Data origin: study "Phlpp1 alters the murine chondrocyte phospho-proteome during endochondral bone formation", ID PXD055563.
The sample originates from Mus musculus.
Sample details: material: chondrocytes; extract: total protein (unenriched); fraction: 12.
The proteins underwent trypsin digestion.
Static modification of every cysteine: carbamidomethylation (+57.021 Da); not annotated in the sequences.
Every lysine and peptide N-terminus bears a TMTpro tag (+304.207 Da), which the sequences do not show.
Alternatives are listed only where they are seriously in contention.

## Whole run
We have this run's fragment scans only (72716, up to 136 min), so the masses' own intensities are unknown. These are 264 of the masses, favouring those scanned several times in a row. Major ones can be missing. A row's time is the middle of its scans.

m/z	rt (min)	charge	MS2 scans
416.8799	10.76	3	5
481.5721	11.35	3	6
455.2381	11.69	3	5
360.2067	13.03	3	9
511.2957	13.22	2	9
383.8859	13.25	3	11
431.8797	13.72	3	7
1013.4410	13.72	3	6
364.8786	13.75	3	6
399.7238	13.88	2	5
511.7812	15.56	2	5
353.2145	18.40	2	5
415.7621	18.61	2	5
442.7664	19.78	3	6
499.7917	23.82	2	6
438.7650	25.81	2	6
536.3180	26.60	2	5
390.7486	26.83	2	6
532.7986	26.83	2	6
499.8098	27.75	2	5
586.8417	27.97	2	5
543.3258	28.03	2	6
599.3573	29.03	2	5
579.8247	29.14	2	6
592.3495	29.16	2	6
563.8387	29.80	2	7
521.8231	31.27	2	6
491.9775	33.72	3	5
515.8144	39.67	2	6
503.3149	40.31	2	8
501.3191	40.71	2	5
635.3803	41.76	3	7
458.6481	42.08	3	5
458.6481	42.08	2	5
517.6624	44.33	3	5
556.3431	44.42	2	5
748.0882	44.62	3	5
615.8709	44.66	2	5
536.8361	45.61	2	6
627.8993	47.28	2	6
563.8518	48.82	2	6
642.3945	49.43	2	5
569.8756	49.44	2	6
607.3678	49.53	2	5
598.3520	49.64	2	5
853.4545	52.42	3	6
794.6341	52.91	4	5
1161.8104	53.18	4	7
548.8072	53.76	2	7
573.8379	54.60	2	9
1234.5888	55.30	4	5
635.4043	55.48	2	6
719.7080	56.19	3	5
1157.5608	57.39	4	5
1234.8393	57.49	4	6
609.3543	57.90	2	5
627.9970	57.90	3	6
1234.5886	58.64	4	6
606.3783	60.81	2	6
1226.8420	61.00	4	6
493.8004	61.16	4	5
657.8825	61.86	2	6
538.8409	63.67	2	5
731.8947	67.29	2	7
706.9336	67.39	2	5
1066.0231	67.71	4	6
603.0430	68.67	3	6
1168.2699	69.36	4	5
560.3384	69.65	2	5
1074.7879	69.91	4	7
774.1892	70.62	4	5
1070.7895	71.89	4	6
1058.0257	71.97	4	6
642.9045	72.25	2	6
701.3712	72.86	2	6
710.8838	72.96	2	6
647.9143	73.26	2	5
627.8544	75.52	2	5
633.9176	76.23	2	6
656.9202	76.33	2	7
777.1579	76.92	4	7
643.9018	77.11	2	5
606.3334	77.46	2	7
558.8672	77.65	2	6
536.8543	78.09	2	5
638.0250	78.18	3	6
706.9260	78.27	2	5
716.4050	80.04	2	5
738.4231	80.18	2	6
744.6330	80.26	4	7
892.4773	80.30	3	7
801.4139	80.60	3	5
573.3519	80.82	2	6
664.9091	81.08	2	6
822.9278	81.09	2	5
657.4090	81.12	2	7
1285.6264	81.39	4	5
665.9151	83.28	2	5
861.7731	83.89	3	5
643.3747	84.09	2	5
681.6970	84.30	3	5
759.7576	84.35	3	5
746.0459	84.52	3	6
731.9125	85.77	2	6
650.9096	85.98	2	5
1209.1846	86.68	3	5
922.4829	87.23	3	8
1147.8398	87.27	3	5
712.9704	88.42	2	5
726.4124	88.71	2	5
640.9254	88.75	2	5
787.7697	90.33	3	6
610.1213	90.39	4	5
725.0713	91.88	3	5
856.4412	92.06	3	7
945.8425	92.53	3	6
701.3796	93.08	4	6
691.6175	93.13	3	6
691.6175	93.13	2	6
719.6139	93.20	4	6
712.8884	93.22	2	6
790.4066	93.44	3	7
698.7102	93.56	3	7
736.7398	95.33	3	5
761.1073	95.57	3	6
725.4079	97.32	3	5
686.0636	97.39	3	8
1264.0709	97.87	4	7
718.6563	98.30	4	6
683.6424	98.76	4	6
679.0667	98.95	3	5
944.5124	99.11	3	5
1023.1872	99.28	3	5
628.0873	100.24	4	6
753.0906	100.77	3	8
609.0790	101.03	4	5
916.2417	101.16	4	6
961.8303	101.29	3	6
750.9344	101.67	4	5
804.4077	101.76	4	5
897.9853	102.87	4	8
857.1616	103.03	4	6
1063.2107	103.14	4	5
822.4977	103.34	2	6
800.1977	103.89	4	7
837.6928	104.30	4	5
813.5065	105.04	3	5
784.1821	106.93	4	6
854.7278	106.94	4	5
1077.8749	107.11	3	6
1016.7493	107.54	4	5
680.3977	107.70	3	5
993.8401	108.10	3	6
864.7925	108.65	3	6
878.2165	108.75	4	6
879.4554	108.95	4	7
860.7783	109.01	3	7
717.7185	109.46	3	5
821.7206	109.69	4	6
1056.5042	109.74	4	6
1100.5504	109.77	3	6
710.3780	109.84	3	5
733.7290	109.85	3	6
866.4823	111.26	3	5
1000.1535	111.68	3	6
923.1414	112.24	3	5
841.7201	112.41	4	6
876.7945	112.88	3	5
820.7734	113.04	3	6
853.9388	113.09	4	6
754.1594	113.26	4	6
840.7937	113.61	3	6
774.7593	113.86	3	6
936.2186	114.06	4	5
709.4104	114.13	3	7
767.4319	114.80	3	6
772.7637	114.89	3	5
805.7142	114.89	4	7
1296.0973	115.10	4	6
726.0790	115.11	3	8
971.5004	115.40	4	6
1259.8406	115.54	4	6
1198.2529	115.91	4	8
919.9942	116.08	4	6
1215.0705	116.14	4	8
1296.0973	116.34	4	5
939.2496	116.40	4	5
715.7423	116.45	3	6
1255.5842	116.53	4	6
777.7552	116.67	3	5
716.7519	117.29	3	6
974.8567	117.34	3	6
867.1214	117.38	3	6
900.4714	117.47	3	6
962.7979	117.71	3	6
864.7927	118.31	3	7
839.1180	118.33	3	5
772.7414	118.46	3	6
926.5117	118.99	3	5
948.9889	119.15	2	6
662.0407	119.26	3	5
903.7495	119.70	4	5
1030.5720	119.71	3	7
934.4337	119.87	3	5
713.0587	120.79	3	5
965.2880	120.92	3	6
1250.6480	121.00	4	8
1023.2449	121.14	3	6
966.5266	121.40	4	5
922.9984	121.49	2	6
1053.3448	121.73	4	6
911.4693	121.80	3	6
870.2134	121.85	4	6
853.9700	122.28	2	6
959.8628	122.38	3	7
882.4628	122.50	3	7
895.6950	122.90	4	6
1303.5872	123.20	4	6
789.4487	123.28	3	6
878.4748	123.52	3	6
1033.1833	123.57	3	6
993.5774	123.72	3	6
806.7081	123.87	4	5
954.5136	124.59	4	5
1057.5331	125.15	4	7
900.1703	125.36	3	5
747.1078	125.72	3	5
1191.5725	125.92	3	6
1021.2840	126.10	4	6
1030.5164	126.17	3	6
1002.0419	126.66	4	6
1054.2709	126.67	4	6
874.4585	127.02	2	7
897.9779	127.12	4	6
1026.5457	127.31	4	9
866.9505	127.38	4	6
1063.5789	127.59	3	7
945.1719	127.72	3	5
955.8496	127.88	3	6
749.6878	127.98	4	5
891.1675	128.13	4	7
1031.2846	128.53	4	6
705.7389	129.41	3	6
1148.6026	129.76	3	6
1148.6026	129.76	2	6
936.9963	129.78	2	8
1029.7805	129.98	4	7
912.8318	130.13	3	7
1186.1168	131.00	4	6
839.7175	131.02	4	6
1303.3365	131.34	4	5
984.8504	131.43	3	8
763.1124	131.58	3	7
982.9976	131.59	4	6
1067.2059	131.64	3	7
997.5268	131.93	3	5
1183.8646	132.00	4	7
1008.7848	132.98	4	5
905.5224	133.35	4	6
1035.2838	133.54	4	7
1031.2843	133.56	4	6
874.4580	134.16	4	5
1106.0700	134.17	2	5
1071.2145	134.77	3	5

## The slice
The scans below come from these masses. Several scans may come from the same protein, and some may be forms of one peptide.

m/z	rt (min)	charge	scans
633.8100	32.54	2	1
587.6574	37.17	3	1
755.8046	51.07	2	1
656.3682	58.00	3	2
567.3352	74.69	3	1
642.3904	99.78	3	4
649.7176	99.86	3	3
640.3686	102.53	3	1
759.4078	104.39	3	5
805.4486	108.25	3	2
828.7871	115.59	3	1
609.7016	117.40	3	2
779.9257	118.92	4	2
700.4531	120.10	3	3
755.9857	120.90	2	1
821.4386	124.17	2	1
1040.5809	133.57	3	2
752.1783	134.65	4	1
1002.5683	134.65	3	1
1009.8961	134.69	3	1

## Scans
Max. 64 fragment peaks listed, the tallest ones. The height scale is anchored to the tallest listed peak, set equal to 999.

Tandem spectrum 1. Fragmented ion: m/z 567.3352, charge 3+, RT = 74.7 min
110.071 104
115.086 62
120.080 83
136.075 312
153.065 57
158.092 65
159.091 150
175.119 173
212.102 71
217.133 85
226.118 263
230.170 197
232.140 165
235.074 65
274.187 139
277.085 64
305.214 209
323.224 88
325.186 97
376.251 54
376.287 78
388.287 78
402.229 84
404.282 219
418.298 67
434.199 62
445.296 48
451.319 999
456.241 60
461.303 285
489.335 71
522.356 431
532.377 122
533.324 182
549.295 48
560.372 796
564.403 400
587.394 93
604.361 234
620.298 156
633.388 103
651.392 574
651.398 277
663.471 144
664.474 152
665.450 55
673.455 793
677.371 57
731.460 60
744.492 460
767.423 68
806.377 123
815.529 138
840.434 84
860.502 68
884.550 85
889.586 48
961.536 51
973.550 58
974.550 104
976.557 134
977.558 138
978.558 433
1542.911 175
Peak labels:
451.32 y1+ +K
522.36 y2+ +A
651.40 y3+ +E
404.28 b1+ +V
461.30 b2+ +G
560.37 b3+ +V
673.46 b4+ +L
744.49 b5+ +A
815.53 b6+ +A
633.39 y3-H2O+
884.55 b7-H2O+
376.29 a1+
532.38 a3+
235.07 int SM[Oxidation]
277.09 int M[Oxidation]E
305.21 cleaved tag
Proposed peptides: {"VGVLAASM[Oxidation]EAK": "99%"}
Likely also present: VEAYQWSVSDGR (3+, m/z 567.62): y1+ 175.12, y2+ 232.14, y4+ 434.20, b2+ 533.32, b3+ 604.36, y6+ 620.30, b4+ 767.42, y7+ 806.38

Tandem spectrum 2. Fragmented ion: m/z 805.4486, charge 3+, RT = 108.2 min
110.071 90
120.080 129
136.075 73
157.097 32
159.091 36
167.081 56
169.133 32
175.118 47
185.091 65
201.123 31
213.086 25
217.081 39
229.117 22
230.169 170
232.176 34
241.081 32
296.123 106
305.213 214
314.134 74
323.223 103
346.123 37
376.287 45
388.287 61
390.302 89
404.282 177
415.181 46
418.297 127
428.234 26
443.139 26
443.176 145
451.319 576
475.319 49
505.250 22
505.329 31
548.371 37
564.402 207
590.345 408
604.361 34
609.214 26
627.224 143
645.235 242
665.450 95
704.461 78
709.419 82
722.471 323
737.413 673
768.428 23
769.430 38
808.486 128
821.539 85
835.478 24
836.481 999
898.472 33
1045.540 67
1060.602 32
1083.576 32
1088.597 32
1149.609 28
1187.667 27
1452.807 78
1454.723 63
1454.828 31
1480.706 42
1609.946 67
Peak labels:
451.32 y1+ +K
564.40 y2+ +L
665.45 y3+ +T
722.47 y4+ +G
821.54 y5+ +V
404.28 b1+ +V
475.32 b2+ +A
590.35 b3+ +D
737.41 b4+ +F
836.48 b5+ +V
1149.61 b8+ +PSE
1480.71 b11+ +ESD
704.46 y4-H2O+
376.29 a1+
709.42 a4+
808.49 a5+
157.10 int VG
167.08 int PS-H2O
185.09 int PS
201.12 int DL-CO
217.08 int SE
229.12 int DL
296.12 int PSE-H2O
314.13 int PSE
346.12 int SEE
443.18 int PSEE
645.24 int PSEESD
120.08 imm. F
305.21 cleaved tag
Proposed peptides: {"VADFVPSEESDLVGTLK": "99%"}

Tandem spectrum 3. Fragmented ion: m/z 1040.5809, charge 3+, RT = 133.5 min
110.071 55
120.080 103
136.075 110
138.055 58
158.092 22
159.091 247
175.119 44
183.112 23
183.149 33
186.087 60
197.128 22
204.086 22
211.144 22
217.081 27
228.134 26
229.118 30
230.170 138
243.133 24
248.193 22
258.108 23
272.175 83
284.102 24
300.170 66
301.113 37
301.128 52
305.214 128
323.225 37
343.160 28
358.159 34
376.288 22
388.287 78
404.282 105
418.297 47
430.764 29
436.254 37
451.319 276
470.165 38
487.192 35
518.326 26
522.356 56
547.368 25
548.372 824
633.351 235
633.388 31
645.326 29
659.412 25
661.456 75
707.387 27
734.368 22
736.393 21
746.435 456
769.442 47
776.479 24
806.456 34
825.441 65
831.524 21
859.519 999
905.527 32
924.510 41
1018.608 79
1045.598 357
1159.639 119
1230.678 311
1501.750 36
Peak labels:
451.32 y1+ +K
548.37 y2+ +P
661.46 y3+ +L
776.48 y4+ +D
905.53 y5+ +E
1018.61 y6+ +L
404.28 b1+ +V
518.33 b2+ +N
633.35 b3+ +D
746.44 b4+ +L
859.52 b5+ +L
1045.60 b6+ +W
1159.64 b7+ +N
1230.68 b8+ +A
1501.75 b11-H2O+
376.29 a1+
831.52 a5+
158.09 int NA-CO
183.15 int LP-CO
186.09 int NA
211.14 int LP
229.12 int DL
243.13 int LE
272.18 int LW-CO
300.17 int LW
301.11 int NAD
301.13 int WN
343.16 int NDL
358.16 int LED
487.19 int WNAD
159.09 imm. W
305.21 cleaved tag
Proposed peptides: {"VNDLLWNADSSVLAIWLEDLPK": "99%"}

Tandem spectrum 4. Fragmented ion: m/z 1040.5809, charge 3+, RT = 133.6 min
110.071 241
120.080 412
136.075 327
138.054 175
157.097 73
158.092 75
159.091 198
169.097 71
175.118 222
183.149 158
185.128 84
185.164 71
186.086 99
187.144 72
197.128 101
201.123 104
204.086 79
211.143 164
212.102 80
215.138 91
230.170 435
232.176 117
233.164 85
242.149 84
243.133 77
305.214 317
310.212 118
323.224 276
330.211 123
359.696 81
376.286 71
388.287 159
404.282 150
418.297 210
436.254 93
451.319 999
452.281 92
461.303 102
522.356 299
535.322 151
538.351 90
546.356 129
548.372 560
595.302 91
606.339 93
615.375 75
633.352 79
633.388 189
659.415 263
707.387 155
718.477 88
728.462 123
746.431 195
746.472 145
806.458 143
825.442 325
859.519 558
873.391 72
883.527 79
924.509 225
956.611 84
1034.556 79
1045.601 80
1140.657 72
Same precursor as scan 3 and at about the same time. Recurring here: scan 3's b1+, b3+, b4+, b5+, b6+, y1+ and y2+.
Peak labels:
451.32 y1+ +K
548.37 y2+ +P
404.28 b1+ +V
633.35 b3+ +ND
746.43 b4+ +L
859.52 b5+ +L
1045.60 b6+ +W
376.29 a1+
159.09 imm. W
305.21 cleaved tag
Proposed peptides: {"VNDLLWNADSSVLAIWLEDLPK": "90%"}

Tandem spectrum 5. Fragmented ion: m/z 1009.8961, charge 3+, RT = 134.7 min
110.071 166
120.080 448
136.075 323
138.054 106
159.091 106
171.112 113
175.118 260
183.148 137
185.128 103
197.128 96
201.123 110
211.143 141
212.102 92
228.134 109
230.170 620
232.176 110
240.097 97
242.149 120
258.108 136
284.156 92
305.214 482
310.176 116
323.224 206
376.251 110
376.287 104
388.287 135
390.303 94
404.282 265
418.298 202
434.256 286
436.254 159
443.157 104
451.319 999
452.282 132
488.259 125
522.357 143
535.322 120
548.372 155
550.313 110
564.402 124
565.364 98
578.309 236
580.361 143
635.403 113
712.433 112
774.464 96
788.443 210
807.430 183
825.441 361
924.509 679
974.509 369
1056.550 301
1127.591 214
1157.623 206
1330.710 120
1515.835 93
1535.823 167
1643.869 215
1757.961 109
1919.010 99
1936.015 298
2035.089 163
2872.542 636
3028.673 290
Peak labels:
451.32 y1+ +K
580.36 y2+ +E
1643.87 y12+
434.26 b1+ +E
578.31 b3+ +GS
788.44 b5+ +PL
974.51 b7+ +EG
1535.82 b12+
1936.02 b16+
2035.09 b17+ +V
550.31 a3+
242.15 int GLA
305.21 cleaved tag
Proposed peptides: {"EGSPLEGLALLEALSEVVQSVEK + a sodium ion in place of a proton (+21.982 Da) (site open)": "40%", "something unlisted": "60%"}

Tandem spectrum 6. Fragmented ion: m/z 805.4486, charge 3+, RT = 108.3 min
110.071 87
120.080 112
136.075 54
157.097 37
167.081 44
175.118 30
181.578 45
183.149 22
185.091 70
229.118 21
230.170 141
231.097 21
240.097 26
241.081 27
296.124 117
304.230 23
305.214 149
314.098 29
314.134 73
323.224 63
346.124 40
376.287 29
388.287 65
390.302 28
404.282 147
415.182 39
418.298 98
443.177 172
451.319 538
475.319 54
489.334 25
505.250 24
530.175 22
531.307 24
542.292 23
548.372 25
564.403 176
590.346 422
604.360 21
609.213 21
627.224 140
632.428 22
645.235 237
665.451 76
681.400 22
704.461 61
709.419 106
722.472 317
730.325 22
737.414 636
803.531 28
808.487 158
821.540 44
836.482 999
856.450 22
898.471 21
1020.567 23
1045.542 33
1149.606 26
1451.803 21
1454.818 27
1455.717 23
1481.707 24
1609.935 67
The same precursor as scan 2 and at about the same time. Shared peaks include scan 2's b4+, b5+, b8+, y1+, y2+, y3+, y4+ and y5+.
Peak labels:
451.32 y1+ +K
564.40 y2+ +L
665.45 y3+ +T
722.47 y4+ +G
821.54 y5+ +V
404.28 b1+ +V
475.32 b2+ +A
590.35 b3+ +D
737.41 b4+ +F
836.48 b5+ +V
1020.57 b7+ +PS
1149.61 b8+ +E
704.46 y4-H2O+
803.53 y5-H2O+
376.29 a1+
709.42 a4+
808.49 a5+
157.10 int VG
167.08 int PS-H2O
185.09 int PS
229.12 int DL
296.12 int PSE-H2O
314.13 int PSE
346.12 int SEE
443.18 int PSEE
645.24 int PSEESD
120.08 imm. F
305.21 cleaved tag
Proposed peptides: {"VADFVPSEESDLVGTLK": "99%"}

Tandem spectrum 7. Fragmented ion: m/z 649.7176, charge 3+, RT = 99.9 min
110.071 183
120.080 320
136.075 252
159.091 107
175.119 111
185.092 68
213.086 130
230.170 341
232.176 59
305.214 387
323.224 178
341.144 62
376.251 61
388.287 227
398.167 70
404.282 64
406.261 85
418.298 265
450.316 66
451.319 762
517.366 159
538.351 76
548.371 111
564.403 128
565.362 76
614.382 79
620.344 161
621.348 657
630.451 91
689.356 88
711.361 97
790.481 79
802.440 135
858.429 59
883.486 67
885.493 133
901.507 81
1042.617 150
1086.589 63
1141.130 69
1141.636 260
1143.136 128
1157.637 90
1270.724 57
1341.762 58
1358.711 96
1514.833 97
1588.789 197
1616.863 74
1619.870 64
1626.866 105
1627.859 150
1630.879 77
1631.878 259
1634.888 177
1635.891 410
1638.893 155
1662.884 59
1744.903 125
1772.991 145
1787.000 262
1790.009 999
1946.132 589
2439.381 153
Peak labels:
451.32 y1+ +K
1157.64 y7+
1270.72 y8+ +I
1341.76 y9+ +A
406.26 b1+ +T
1141.64 b8+
305.21 cleaved tag
Proposed peptides: {"TSIAIDTIINQK plus a sodium ion in place of a proton (+21.982 Da), site not determined": "40%", "something unlisted": "60%"}

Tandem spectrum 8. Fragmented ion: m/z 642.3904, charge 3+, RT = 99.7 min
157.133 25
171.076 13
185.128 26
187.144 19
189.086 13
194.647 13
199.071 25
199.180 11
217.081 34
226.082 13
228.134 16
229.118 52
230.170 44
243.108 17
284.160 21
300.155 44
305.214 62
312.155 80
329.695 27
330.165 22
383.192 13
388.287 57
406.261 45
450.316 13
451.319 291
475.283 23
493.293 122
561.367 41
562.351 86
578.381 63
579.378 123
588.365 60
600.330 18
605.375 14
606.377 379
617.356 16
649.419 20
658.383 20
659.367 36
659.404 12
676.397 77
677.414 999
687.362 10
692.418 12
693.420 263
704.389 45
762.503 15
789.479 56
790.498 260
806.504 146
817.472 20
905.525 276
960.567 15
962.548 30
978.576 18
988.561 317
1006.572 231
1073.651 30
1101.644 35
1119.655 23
Peak labels:
451.32 y1+ +K
579.38 y2+ +Q
693.42 y3+ +N
806.50 y4+ +I
406.26 b1+ +T
493.29 b2+ +S
606.38 b3+ +I
677.41 b4+ +A
790.50 b5+ +I
905.53 b6+ +D
1006.57 b7+ +T
1119.66 b8+ +I
561.37 y2-H2O+
562.35 y2-NH3+
676.40 y3-NH3+
789.48 y4-NH3+
475.28 b2-H2O+
588.37 b3-H2O+
659.40 b4-H2O+
988.56 b7-H2O+
1101.64 b8-H2O+
578.38 a3+
649.42 a4+
762.50 a5+
978.58 a7+
157.13 int IA-CO
185.13 int IA
189.09 int DT-CO
199.07 int DT-H2O
217.08 int DT
228.13 int IN
229.12 int ID
243.11 int NQ
300.16 int AID
312.16 int IDT-H2O
330.17 int IDT
305.21 cleaved tag
Proposed peptides: {"TSIAIDTIINQK": "99%"}

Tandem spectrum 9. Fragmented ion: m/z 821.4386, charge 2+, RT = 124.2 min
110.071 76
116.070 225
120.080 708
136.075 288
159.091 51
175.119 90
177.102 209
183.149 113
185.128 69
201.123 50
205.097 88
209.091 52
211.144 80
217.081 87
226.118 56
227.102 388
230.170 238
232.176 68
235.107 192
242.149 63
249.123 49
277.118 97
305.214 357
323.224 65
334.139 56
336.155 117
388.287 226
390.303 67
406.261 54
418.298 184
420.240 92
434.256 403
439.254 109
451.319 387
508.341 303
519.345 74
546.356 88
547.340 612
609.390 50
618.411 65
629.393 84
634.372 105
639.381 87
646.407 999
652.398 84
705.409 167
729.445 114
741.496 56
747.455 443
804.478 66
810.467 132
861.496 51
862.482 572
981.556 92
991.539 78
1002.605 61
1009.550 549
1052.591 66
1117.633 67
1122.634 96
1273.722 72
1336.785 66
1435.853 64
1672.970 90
Peak labels:
116.07 y1+ +P
434.26 b1+ +E
547.34 b2+ +I
646.41 b3+ +V
747.46 b4+ +T
862.48 b5+ +N[Deamidated]
1009.55 b6+ +F
1122.63 b7+ +L
227.10 y2-H2O+
729.45 b4-H2O+
991.54 b6-H2O+
406.26 a1+
519.35 a2+
618.41 a3+
981.56 a6+
177.10 int GF-CO
185.13 int LA
201.12 int VT
205.10 int GF
217.08 int TN[Deamidated]
242.15 int LAG
249.12 int FE-CO
277.12 int FE
334.14 int GFE
120.08 imm. F
305.21 cleaved tag
Proposed peptides: {"EIVTN[Deamidated]FLAGFEP": "99%"}

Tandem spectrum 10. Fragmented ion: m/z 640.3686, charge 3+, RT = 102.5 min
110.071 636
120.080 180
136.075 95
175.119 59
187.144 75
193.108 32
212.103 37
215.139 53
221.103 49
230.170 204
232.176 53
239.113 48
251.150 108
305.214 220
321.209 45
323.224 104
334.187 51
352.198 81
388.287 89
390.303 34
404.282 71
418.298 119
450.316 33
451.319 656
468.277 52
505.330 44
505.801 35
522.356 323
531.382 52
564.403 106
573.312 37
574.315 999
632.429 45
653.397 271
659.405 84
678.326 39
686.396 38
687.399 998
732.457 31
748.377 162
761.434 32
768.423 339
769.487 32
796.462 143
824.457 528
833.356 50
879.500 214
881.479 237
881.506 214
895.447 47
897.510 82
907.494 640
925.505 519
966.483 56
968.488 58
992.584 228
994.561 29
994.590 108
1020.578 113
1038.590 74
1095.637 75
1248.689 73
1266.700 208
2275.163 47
Peak labels:
451.32 y1+ +K
522.36 y2+ +A
653.40 y3+ +M
768.42 y4+ +D
881.51 y5+ +L
994.59 y6+ +L
1095.64 y7+ +T
574.32 b3+ +PGD
687.40 b4+ +L
824.46 b5+ +H
925.51 b6+ +T
1038.59 b7+ +L
1266.70 b9+ +LD
505.33 y2-NH3+
907.49 b6-H2O+
1020.58 b7-H2O+
1248.69 b9-H2O+
659.41 a4+
796.46 a5+
897.51 a6+
187.14 int TL-CO
215.14 int TL
221.10 int HT-H2O
239.11 int HT
251.15 int LH
334.19 int LHT-H2O
352.20 int LHT
110.07 imm. H
305.21 cleaved tag
Proposed peptides: {"PGDLHTLLDMAK": "99%"}

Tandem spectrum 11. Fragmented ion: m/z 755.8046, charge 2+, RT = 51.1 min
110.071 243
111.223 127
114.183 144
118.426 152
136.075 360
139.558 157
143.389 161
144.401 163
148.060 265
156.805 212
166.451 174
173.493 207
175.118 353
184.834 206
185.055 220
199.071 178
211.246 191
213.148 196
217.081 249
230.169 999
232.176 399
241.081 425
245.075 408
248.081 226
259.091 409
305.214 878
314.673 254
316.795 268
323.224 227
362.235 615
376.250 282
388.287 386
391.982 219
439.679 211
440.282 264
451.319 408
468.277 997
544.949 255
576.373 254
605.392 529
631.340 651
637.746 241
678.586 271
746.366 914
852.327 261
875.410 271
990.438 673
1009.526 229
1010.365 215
Peak labels:
148.06 y1+ +E
468.28 b1+ +Y
631.34 b2+ +Y
746.37 b3+ +D
875.41 b4+ +E
990.44 b5+ +D
259.09 y2-H2O+
440.28 a1+
136.08 imm. Y
305.21 cleaved tag
Proposed peptides: {"YYDEDEDEE": "80%", "something unlisted": "20%"}

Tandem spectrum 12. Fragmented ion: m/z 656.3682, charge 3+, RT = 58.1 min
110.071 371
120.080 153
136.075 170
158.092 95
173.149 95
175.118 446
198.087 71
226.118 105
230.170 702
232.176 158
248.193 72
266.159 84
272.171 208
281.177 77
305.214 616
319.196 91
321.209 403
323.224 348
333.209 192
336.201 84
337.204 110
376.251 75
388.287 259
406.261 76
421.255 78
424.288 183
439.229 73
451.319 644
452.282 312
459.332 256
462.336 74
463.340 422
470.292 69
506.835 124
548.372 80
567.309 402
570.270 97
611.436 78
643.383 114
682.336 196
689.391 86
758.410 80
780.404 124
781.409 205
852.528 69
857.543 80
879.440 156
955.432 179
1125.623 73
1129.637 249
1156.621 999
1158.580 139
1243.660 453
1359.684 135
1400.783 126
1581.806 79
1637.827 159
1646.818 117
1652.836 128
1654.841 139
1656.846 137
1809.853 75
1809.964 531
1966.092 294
Peak labels:
451.32 y1+ +K
506.84 y3++ +EK
643.38 y6++ +GTD
1400.78 y7+ +D
758.41 y8++ +N[Deamidated]
452.28 b1+ +F
567.31 b2+ +N[Deamidated]
682.34 b3+ +D
955.43 b6+ +GTD
424.29 a1+
120.08 imm. F
305.21 cleaved tag
Proposed peptides: {"FN[Deamidated]DGTDEKK": "99%"}

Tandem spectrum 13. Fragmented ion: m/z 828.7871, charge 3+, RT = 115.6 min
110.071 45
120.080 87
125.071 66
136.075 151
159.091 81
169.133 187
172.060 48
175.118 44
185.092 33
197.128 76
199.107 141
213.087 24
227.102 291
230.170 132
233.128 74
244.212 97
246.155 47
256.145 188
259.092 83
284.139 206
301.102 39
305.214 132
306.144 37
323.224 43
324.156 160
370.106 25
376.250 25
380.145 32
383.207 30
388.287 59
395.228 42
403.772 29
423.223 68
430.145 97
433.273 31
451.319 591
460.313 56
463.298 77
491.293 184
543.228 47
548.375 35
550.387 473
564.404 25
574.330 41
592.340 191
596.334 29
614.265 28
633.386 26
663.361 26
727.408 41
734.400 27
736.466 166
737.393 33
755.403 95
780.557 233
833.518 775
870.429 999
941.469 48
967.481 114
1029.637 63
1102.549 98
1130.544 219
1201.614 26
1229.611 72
Peak labels:
451.32 y1+ +K
550.39 y2+ +V
736.47 y3+ +W
833.52 y4+ +P
1029.64 y6+ +PV
491.29 b1+ +W
592.34 b2+ +T
755.40 b3+ +Y
870.43 b4+ +D
967.48 b5+ +P
1130.54 b6+ +Y
1229.61 b7+ +V
574.33 b2-H2O+
737.39 b3-H2O+
463.30 a1+
727.41 a3+
1102.55 a6+
1201.61 a7+
169.13 int VP-CO
185.09 int DP-CO
197.13 int VP
199.11 int PE-CO
213.09 int DP
227.10 int PE
256.15 int PW-CO
284.14 int PW
306.14 int PEP-H2O
324.16 int PEP
380.15 int TYD
383.21 int VPW
423.22 int VPEP
136.08 imm. Y
159.09 imm. W
305.21 cleaved tag
Proposed peptides: {"WTYDPYVPEPVPWVK": "99%"}

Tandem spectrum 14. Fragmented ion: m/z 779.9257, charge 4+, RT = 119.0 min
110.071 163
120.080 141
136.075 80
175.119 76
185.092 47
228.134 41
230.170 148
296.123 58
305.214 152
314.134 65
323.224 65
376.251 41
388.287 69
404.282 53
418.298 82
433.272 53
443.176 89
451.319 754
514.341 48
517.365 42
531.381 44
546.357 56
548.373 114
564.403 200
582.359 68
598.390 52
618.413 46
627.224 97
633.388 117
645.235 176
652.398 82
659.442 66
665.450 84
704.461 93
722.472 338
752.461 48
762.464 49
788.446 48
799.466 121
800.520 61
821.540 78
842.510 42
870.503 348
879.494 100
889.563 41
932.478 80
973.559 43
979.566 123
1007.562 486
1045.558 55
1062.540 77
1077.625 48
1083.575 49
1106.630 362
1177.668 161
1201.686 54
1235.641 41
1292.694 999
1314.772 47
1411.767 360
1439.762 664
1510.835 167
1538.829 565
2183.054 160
Relative to scan 2, the neutral mass is about 702.35 Da heavier. Shared peaks include that scan's y1+, y2+, y3+, y4+ and y5+. Moved by the same mass: scan 2's b1+ to 1106.63 (b7+ here), b2+ to 1177.67 (b8+ here), b3+ to 1292.69 (b9+ here), b4+ to 1439.76 (b10+ here), b5+ to 1538.83 (b11+ here).
Peak labels:
451.32 y1+ +K
564.40 y2+ +L
665.45 y3+ +T
722.47 y4+ +G
821.54 y5+ +V
376.25 b1+ +A
652.40 b3+ +YL
799.47 b4+ +F
870.50 b5+ +A
1007.56 b6+ +H
1106.63 b7+ +V
1177.67 b8+ +A
1292.69 b9+ +D
1439.76 b10+ +F
1538.83 b11+ +V
2183.05 b17+
704.46 y4-H2O+
842.51 a5+
979.57 a6+
1411.77 a10+
1510.84 a11+
185.09 int PS
296.12 int PSE-H2O
314.13 int PSE
443.18 int PSEE
645.24 int PSEESD
110.07 imm. H
120.08 imm. F
136.08 imm. Y
305.21 cleaved tag
Proposed peptides: {"AYLFAHVADFVPSEESDLVGTLK": "99%"}

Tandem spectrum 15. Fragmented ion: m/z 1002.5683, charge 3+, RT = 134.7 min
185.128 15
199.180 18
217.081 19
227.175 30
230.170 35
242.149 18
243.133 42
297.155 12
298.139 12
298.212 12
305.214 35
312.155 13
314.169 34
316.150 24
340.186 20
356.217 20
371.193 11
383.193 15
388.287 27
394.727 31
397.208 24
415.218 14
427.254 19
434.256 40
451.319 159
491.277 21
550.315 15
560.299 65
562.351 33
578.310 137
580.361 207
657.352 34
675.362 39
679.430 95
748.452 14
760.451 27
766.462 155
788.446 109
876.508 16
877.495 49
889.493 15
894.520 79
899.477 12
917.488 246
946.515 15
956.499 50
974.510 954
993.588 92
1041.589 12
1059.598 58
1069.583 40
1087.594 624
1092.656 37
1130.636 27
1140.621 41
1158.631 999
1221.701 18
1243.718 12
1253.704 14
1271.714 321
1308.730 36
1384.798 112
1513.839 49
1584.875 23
Peak labels:
451.32 y1+ +K
580.36 y2+ +E
679.43 y3+ +V
766.46 y4+ +S
894.52 y5+ +Q
993.59 y6+ +V
1092.66 y7+ +V
1221.70 y8+ +E
1308.73 y9+ +S
434.26 b1+ +E
491.28 b2+ +G
578.31 b3+ +S
675.36 b4+ +P
788.45 b5+ +L
917.49 b6+ +E
974.51 b7+ +G
1087.59 b8+ +L
1158.63 b9+ +A
1271.71 b10+ +L
1384.80 b11+ +L
1513.84 b12+ +E
1584.88 b13+ +A
562.35 y2-H2O+
748.45 y4-H2O+
876.51 y5-H2O+
877.50 y5-NH3+
560.30 b3-H2O+
657.35 b4-H2O+
899.48 b6-H2O+
956.50 b7-H2O+
1069.58 b8-H2O+
1140.62 b9-H2O+
1253.70 b10-H2O+
550.32 a3+
760.45 a5+
889.49 a6+
946.52 a7+
1059.60 a8+
1130.64 a9+
1243.72 a10+
185.13 int LA
199.18 int LL-CO
217.08 int SE
227.18 int LL
242.15 int GLA
243.13 int LE
298.14 int SEV-H2O
298.21 int LAL
314.17 int LEA
316.15 int SEV
340.19 int PLE
356.22 int LLE
371.19 int EGLA
397.21 int PLEG
415.22 int SEVV
427.25 int ALLE
305.21 cleaved tag
Proposed peptides: {"EGSPLEGLALLEALSEVVQSVEK": "99%"}

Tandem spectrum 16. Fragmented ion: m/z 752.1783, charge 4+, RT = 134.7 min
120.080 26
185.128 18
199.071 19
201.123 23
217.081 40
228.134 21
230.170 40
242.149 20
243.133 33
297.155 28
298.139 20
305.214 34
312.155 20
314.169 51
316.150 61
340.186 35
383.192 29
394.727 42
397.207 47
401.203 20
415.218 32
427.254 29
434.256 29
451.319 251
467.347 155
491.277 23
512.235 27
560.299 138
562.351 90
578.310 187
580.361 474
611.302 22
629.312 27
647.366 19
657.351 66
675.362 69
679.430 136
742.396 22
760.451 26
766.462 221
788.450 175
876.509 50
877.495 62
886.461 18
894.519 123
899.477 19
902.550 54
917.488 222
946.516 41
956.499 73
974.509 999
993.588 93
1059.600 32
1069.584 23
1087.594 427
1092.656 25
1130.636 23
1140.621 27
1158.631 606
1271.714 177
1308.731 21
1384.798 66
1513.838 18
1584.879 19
Same neutral mass as scan 15, in a different charge state and at about the same time. Shared peaks include scan 15's y1+, y2+, y3+, y4+, y5+, y6+, y7+ and y9+.
Peak labels:
451.32 y1+ +K
580.36 y2+ +E
679.43 y3+ +V
766.46 y4+ +S
894.52 y5+ +Q
993.59 y6+ +V
1092.66 y7+ +V
1308.73 y9+ +SE
434.26 b1+ +E
491.28 b2+ +G
578.31 b3+ +S
675.36 b4+ +P
788.45 b5+ +L
917.49 b6+ +E
974.51 b7+ +G
1087.59 b8+ +L
1158.63 b9+ +A
1271.71 b10+ +L
1384.80 b11+ +L
1513.84 b12+ +E
1584.88 b13+ +A
562.35 y2-H2O+
876.51 y5-H2O+
877.50 y5-NH3+
560.30 b3-H2O+
657.35 b4-H2O+
899.48 b6-H2O+
956.50 b7-H2O+
1069.58 b8-H2O+
1140.62 b9-H2O+
647.37 a4+
760.45 a5+
946.52 a7+
1059.60 a8+
1130.64 a9+
185.13 int LA
199.07 int SE-H2O
201.12 int LS
217.08 int SE
228.13 int VQ
242.15 int GLA
243.13 int LE
298.14 int SEV-H2O
314.17 int LEA
316.15 int SEV
340.19 int PLE
397.21 int PLEG
401.20 int EALS
415.22 int SEVV
427.25 int ALLE
305.21 cleaved tag
Proposed peptides: {"EGSPLEGLALLEALSEVVQSVEK": "99%"}

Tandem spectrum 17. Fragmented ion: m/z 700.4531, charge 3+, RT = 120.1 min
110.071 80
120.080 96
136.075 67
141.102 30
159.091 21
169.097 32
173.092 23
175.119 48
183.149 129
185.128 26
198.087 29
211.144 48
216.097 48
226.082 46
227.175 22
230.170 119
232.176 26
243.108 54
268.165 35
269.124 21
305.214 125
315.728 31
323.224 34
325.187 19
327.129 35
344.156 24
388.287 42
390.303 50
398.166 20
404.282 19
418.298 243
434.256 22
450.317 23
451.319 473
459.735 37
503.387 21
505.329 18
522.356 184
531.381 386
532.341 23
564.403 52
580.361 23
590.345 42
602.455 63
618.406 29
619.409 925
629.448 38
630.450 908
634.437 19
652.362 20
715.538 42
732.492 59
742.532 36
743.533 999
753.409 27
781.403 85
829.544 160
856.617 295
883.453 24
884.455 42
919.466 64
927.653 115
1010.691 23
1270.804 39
Peak labels:
451.32 y1+ +K
522.36 y2+ +A
619.41 y3+ +P
732.49 y4+ +L
829.54 y5+ +P
418.30 b1+ +L
531.38 b2+ +L
630.45 b3+ +V
743.53 b4+ +I
856.62 b5+ +L
927.65 b6+ +A
1270.80 b9+ +TNQ
505.33 y2-NH3+
1010.69 b7-H2O+
390.30 a1+
503.39 a2+
602.46 a3+
715.54 a4+
141.10 int PA-CO
169.10 int PA
173.09 int AT
183.15 int PL-CO
185.13 int LA
198.09 int TN-H2O
211.14 int PL
216.10 int TN
227.18 int IL
243.11 int NQ
344.16 int TNQ
305.21 cleaved tag
Proposed peptides: {"LLVILATNQPLPAK": "99%"}

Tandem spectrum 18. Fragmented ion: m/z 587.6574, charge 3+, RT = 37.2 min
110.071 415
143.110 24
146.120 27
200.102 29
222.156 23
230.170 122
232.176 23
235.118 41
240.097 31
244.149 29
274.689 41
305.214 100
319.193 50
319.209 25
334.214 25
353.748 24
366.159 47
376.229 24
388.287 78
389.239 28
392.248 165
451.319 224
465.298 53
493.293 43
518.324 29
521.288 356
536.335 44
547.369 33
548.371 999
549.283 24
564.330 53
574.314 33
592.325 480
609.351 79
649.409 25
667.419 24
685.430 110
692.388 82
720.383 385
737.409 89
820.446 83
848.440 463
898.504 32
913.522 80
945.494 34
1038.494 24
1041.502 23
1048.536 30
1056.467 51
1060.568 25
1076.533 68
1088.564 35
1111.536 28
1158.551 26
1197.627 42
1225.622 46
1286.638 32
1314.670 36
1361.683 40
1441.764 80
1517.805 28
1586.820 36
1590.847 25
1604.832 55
Peak labels:
451.32 y1+ +K
548.37 y2+ +P
274.69 y2++
685.43 y3+ +H
913.52 y5+ +PM
392.25 b1+ +S
521.29 b2+ +E
592.33 b3+ +A
720.38 b4+ +Q
848.44 b5+ +Q
945.49 b6+ +P
1076.53 b7+ +M
667.42 y3-H2O+
574.31 b3-H2O+
493.29 a2+
564.33 a3+
692.39 a4+
820.45 a5+
1048.54 a7+
200.10 int AQ
235.12 int HP
366.16 int PMH
110.07 imm. H
305.21 cleaved tag
Proposed peptides: {"SEAQQPMHPK": "99%"}

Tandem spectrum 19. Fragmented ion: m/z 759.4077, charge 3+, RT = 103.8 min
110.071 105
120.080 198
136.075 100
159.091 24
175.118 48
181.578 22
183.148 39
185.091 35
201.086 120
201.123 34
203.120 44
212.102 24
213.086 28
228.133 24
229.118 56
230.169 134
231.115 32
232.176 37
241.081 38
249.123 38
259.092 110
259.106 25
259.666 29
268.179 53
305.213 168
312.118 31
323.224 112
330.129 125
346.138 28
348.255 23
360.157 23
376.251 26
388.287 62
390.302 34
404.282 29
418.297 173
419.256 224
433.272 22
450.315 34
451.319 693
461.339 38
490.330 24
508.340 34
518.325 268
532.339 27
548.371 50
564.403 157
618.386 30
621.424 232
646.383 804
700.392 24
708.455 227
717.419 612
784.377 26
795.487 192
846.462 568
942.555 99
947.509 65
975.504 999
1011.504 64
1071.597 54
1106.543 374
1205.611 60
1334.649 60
Peak labels:
451.32 y1+ +K
564.40 y2+ +L
621.42 y3+ +G
708.46 y4+ +S
795.49 y5+ +S
942.56 y6+ +F
1071.60 y7+ +E
419.26 b1+ +N
518.33 b2+ +V
646.38 b3+ +Q
717.42 b4+ +A
846.46 b5+ +E
975.50 b6+ +E
1106.54 b7+ +M
1205.61 b8+ +V
1334.65 b9+ +E
700.39 b4-NH3+
490.33 a2+
618.39 a3+
947.51 a6+
201.09 int AE
201.12 int VE-CO
203.12 int MV-CO
228.13 int VQ
229.12 int VE
231.12 int MV
241.08 int EE-H2O
259.09 int EE
312.12 int AEE-H2O
330.13 int AEE
360.16 int EMV
120.08 imm. F
305.21 cleaved tag
Proposed peptides: {"NVQAEEMVEFSSGLK": "99%"}

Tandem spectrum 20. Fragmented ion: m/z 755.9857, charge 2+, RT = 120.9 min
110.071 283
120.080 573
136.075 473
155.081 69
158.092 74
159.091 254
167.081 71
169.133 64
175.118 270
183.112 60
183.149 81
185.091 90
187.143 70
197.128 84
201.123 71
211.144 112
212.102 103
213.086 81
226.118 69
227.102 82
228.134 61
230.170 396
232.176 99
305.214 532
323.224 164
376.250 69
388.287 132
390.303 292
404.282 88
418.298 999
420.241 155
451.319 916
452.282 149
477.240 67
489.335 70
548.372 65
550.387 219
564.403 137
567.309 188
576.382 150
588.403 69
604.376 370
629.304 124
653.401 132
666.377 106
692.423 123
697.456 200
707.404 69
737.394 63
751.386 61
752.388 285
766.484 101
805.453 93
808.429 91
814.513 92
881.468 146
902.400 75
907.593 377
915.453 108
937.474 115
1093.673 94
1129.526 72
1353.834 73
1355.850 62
Peak labels:
451.32 y1+ +K
550.39 y2+ +V
697.46 y3+ +F
907.59 y5+ +PL
1093.67 y6+ +W
418.30 b1+ +L
604.38 b2+ +W
814.51 b4+ +PL
390.30 a1+
576.38 a2+
183.15 int PL-CO
211.14 int PL
120.08 imm. F
159.09 imm. W
305.21 cleaved tag
Proposed peptides: {"LWPLFVK": "95%"}
Likely also present: FAGGDYTTTIEAFISASGR (3+, m/z 756.72): y1+ 175.12, y5+ 477.24, y7+ 737.39, b5+ 752.39, y8+ 808.43, b6+ 915.45, y9+ 937.47

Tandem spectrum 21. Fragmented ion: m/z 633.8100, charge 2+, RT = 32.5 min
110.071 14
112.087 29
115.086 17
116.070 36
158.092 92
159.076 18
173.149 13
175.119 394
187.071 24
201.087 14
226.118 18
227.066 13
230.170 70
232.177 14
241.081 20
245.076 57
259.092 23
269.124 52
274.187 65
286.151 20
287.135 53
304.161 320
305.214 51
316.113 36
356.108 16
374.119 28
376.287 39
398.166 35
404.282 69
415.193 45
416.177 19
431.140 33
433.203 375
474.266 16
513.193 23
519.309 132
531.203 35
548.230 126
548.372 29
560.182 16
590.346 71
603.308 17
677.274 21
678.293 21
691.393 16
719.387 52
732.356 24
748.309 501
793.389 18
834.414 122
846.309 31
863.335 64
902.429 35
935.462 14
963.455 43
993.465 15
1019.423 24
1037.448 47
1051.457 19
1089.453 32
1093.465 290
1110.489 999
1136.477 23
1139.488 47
Peak labels:
175.12 y1+ +R
304.16 y2+ +E
433.20 y3+ +E
548.23 y4+ +D
677.27 y5+ +E
748.31 y6+ +A
863.34 y7+ +D
404.28 b1+ +V
519.31 b2+ +D
590.35 b3+ +A
719.39 b4+ +E
834.41 b5+ +D
963.46 b6+ +E
158.09 y1-NH3+
286.15 y2-H2O+
287.14 y2-NH3+
415.19 y3-H2O+
416.18 y3-NH3+
531.20 y4-NH3+
846.31 y7-NH3+
376.29 a1+
691.39 a4+
935.46 a6+
159.08 int DA-CO
187.07 int DA
201.09 int AE
227.07 int ED-H2O
241.08 int EE-H2O
245.08 int ED
259.09 int EE
316.11 int DAE
356.11 int EDE-H2O
374.12 int EDE
431.14 int DAED
112.09 imm. R-NH3
305.21 cleaved tag
Proposed peptides: {"VDAEDEER": "99%"}

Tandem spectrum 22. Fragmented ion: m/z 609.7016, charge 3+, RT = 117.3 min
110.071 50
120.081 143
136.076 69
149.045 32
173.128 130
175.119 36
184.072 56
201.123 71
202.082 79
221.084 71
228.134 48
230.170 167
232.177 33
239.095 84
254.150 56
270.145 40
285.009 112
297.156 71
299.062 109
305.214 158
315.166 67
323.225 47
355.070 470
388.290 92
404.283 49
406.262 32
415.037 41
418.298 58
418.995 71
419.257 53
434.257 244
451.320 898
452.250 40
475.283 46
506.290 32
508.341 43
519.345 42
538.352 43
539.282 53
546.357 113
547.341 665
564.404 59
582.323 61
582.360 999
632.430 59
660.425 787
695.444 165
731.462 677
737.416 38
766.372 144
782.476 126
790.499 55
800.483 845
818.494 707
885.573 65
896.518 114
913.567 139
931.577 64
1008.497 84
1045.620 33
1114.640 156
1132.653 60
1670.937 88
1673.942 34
Peak labels:
451.32 y1+ +K
582.36 y2+ +M
695.44 y3+ +L
782.48 y4+ +S
896.52 y5+ +N
434.26 b1+ +E
547.34 b2+ +L
660.43 b3+ +L
731.46 b4+ +A
818.49 b5+ +S
931.58 b6+ +I
1045.62 b7+ +N
1132.65 b8+ +S
800.48 b5-H2O+
913.57 b6-H2O+
1114.64 b8-H2O+
406.26 a1+
519.35 a2+
632.43 a3+
790.50 a5+
173.13 int SI-CO
184.07 int NS-H2O
201.12 int SI
202.08 int NS
228.13 int IN
297.16 int SIN-H2O
315.17 int SIN
305.21 cleaved tag
Proposed peptides: {"ELLASINSLMK": "99%"}

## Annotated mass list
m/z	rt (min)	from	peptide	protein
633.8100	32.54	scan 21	VDAEDEER	Tsr1
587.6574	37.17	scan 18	SEAQQPMHPK	Lima1
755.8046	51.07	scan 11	YYDEDEDEE (uncertain)	Lima1, if the peptide is right
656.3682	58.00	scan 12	FN[Deamidated]DGTDEKK	Atp5f1a
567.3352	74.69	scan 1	VGVLAASM[Oxidation]EAK	Lima1
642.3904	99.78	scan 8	TSIAIDTIINQK	Atp5f1a
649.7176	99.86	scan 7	TSIAIDTIINQK and a sodium ion in place of a proton (+21.982 Da), position not fixed by the fragments (only a guess)	Atp5f1a, if the peptide is right
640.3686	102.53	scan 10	PGDLHTLLDMAK	Tsr1
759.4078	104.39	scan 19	NVQAEEMVEFSSGLK	Atp5f1a
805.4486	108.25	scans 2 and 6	VADFVPSEESDLVGTLK	Tsr1
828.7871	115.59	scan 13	WTYDPYVPEPVPWVK	Tsr1
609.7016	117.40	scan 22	ELLASINSLMK	Sil1
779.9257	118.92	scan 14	AYLFAHVADFVPSEESDLVGTLK	Tsr1
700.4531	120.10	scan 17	LLVILATNQPLPAK	Sil1
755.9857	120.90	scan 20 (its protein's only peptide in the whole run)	LWPLFVK	Rif1 (rests on one peptide)
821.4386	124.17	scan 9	EIVTN[Deamidated]FLAGFEP	Atp5f1a
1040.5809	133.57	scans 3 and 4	VNDLLWNADSSVLAIWLEDLPK	Elp1
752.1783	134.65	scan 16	EGSPLEGLALLEALSEVVQSVEK	Elp1
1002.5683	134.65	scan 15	EGSPLEGLALLEALSEVVQSVEK	Elp1
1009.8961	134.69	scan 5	EGSPLEGLALLEALSEVVQSVEK + a sodium ion in place of a proton (+21.982 Da) (site open) (only a guess)	Elp1, if the peptide is right

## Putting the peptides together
- Scans 1 and 18: 2 peptides of LIM domain and actin-binding protein 1 (Lima1, Q9ERG0). These scans cover residues 348-357 and 499-509 of its 753 residues. Scan 11 may belong here too.
- Scans 2, 6, 10, 13, 14 and 21: 5 peptides of Pre-rRNA-processing protein TSR1 homolog (Tsr1, Q5SWD9). These scans cover residues 140-151, 251-273, 462-469 and 776-790 of its 803 residues.
- Scans 3, 4, 15 and 16: 2 peptides of Elongator complex protein 1 (Elp1, Q7TT37). These scans cover residues 289-310 and 1210-1232 of its 1333 residues. Scan 5 may belong here too.
- Scans 8, 9, 12 and 19: 4 peptides of ATP synthase F(1) complex subunit alpha, mitochondrial (Atp5f1a, Q03265). These scans cover residues 89-103, 219-230, 232-240 and 542-553 of its 553 residues. Scan 7 may belong here too.
- Scans 17 and 22: 2 peptides of Nucleotide exchange factor SIL1 (Sil1, Q9EPK6). These scans cover residues 277-290 and 452-462 of its 465 residues.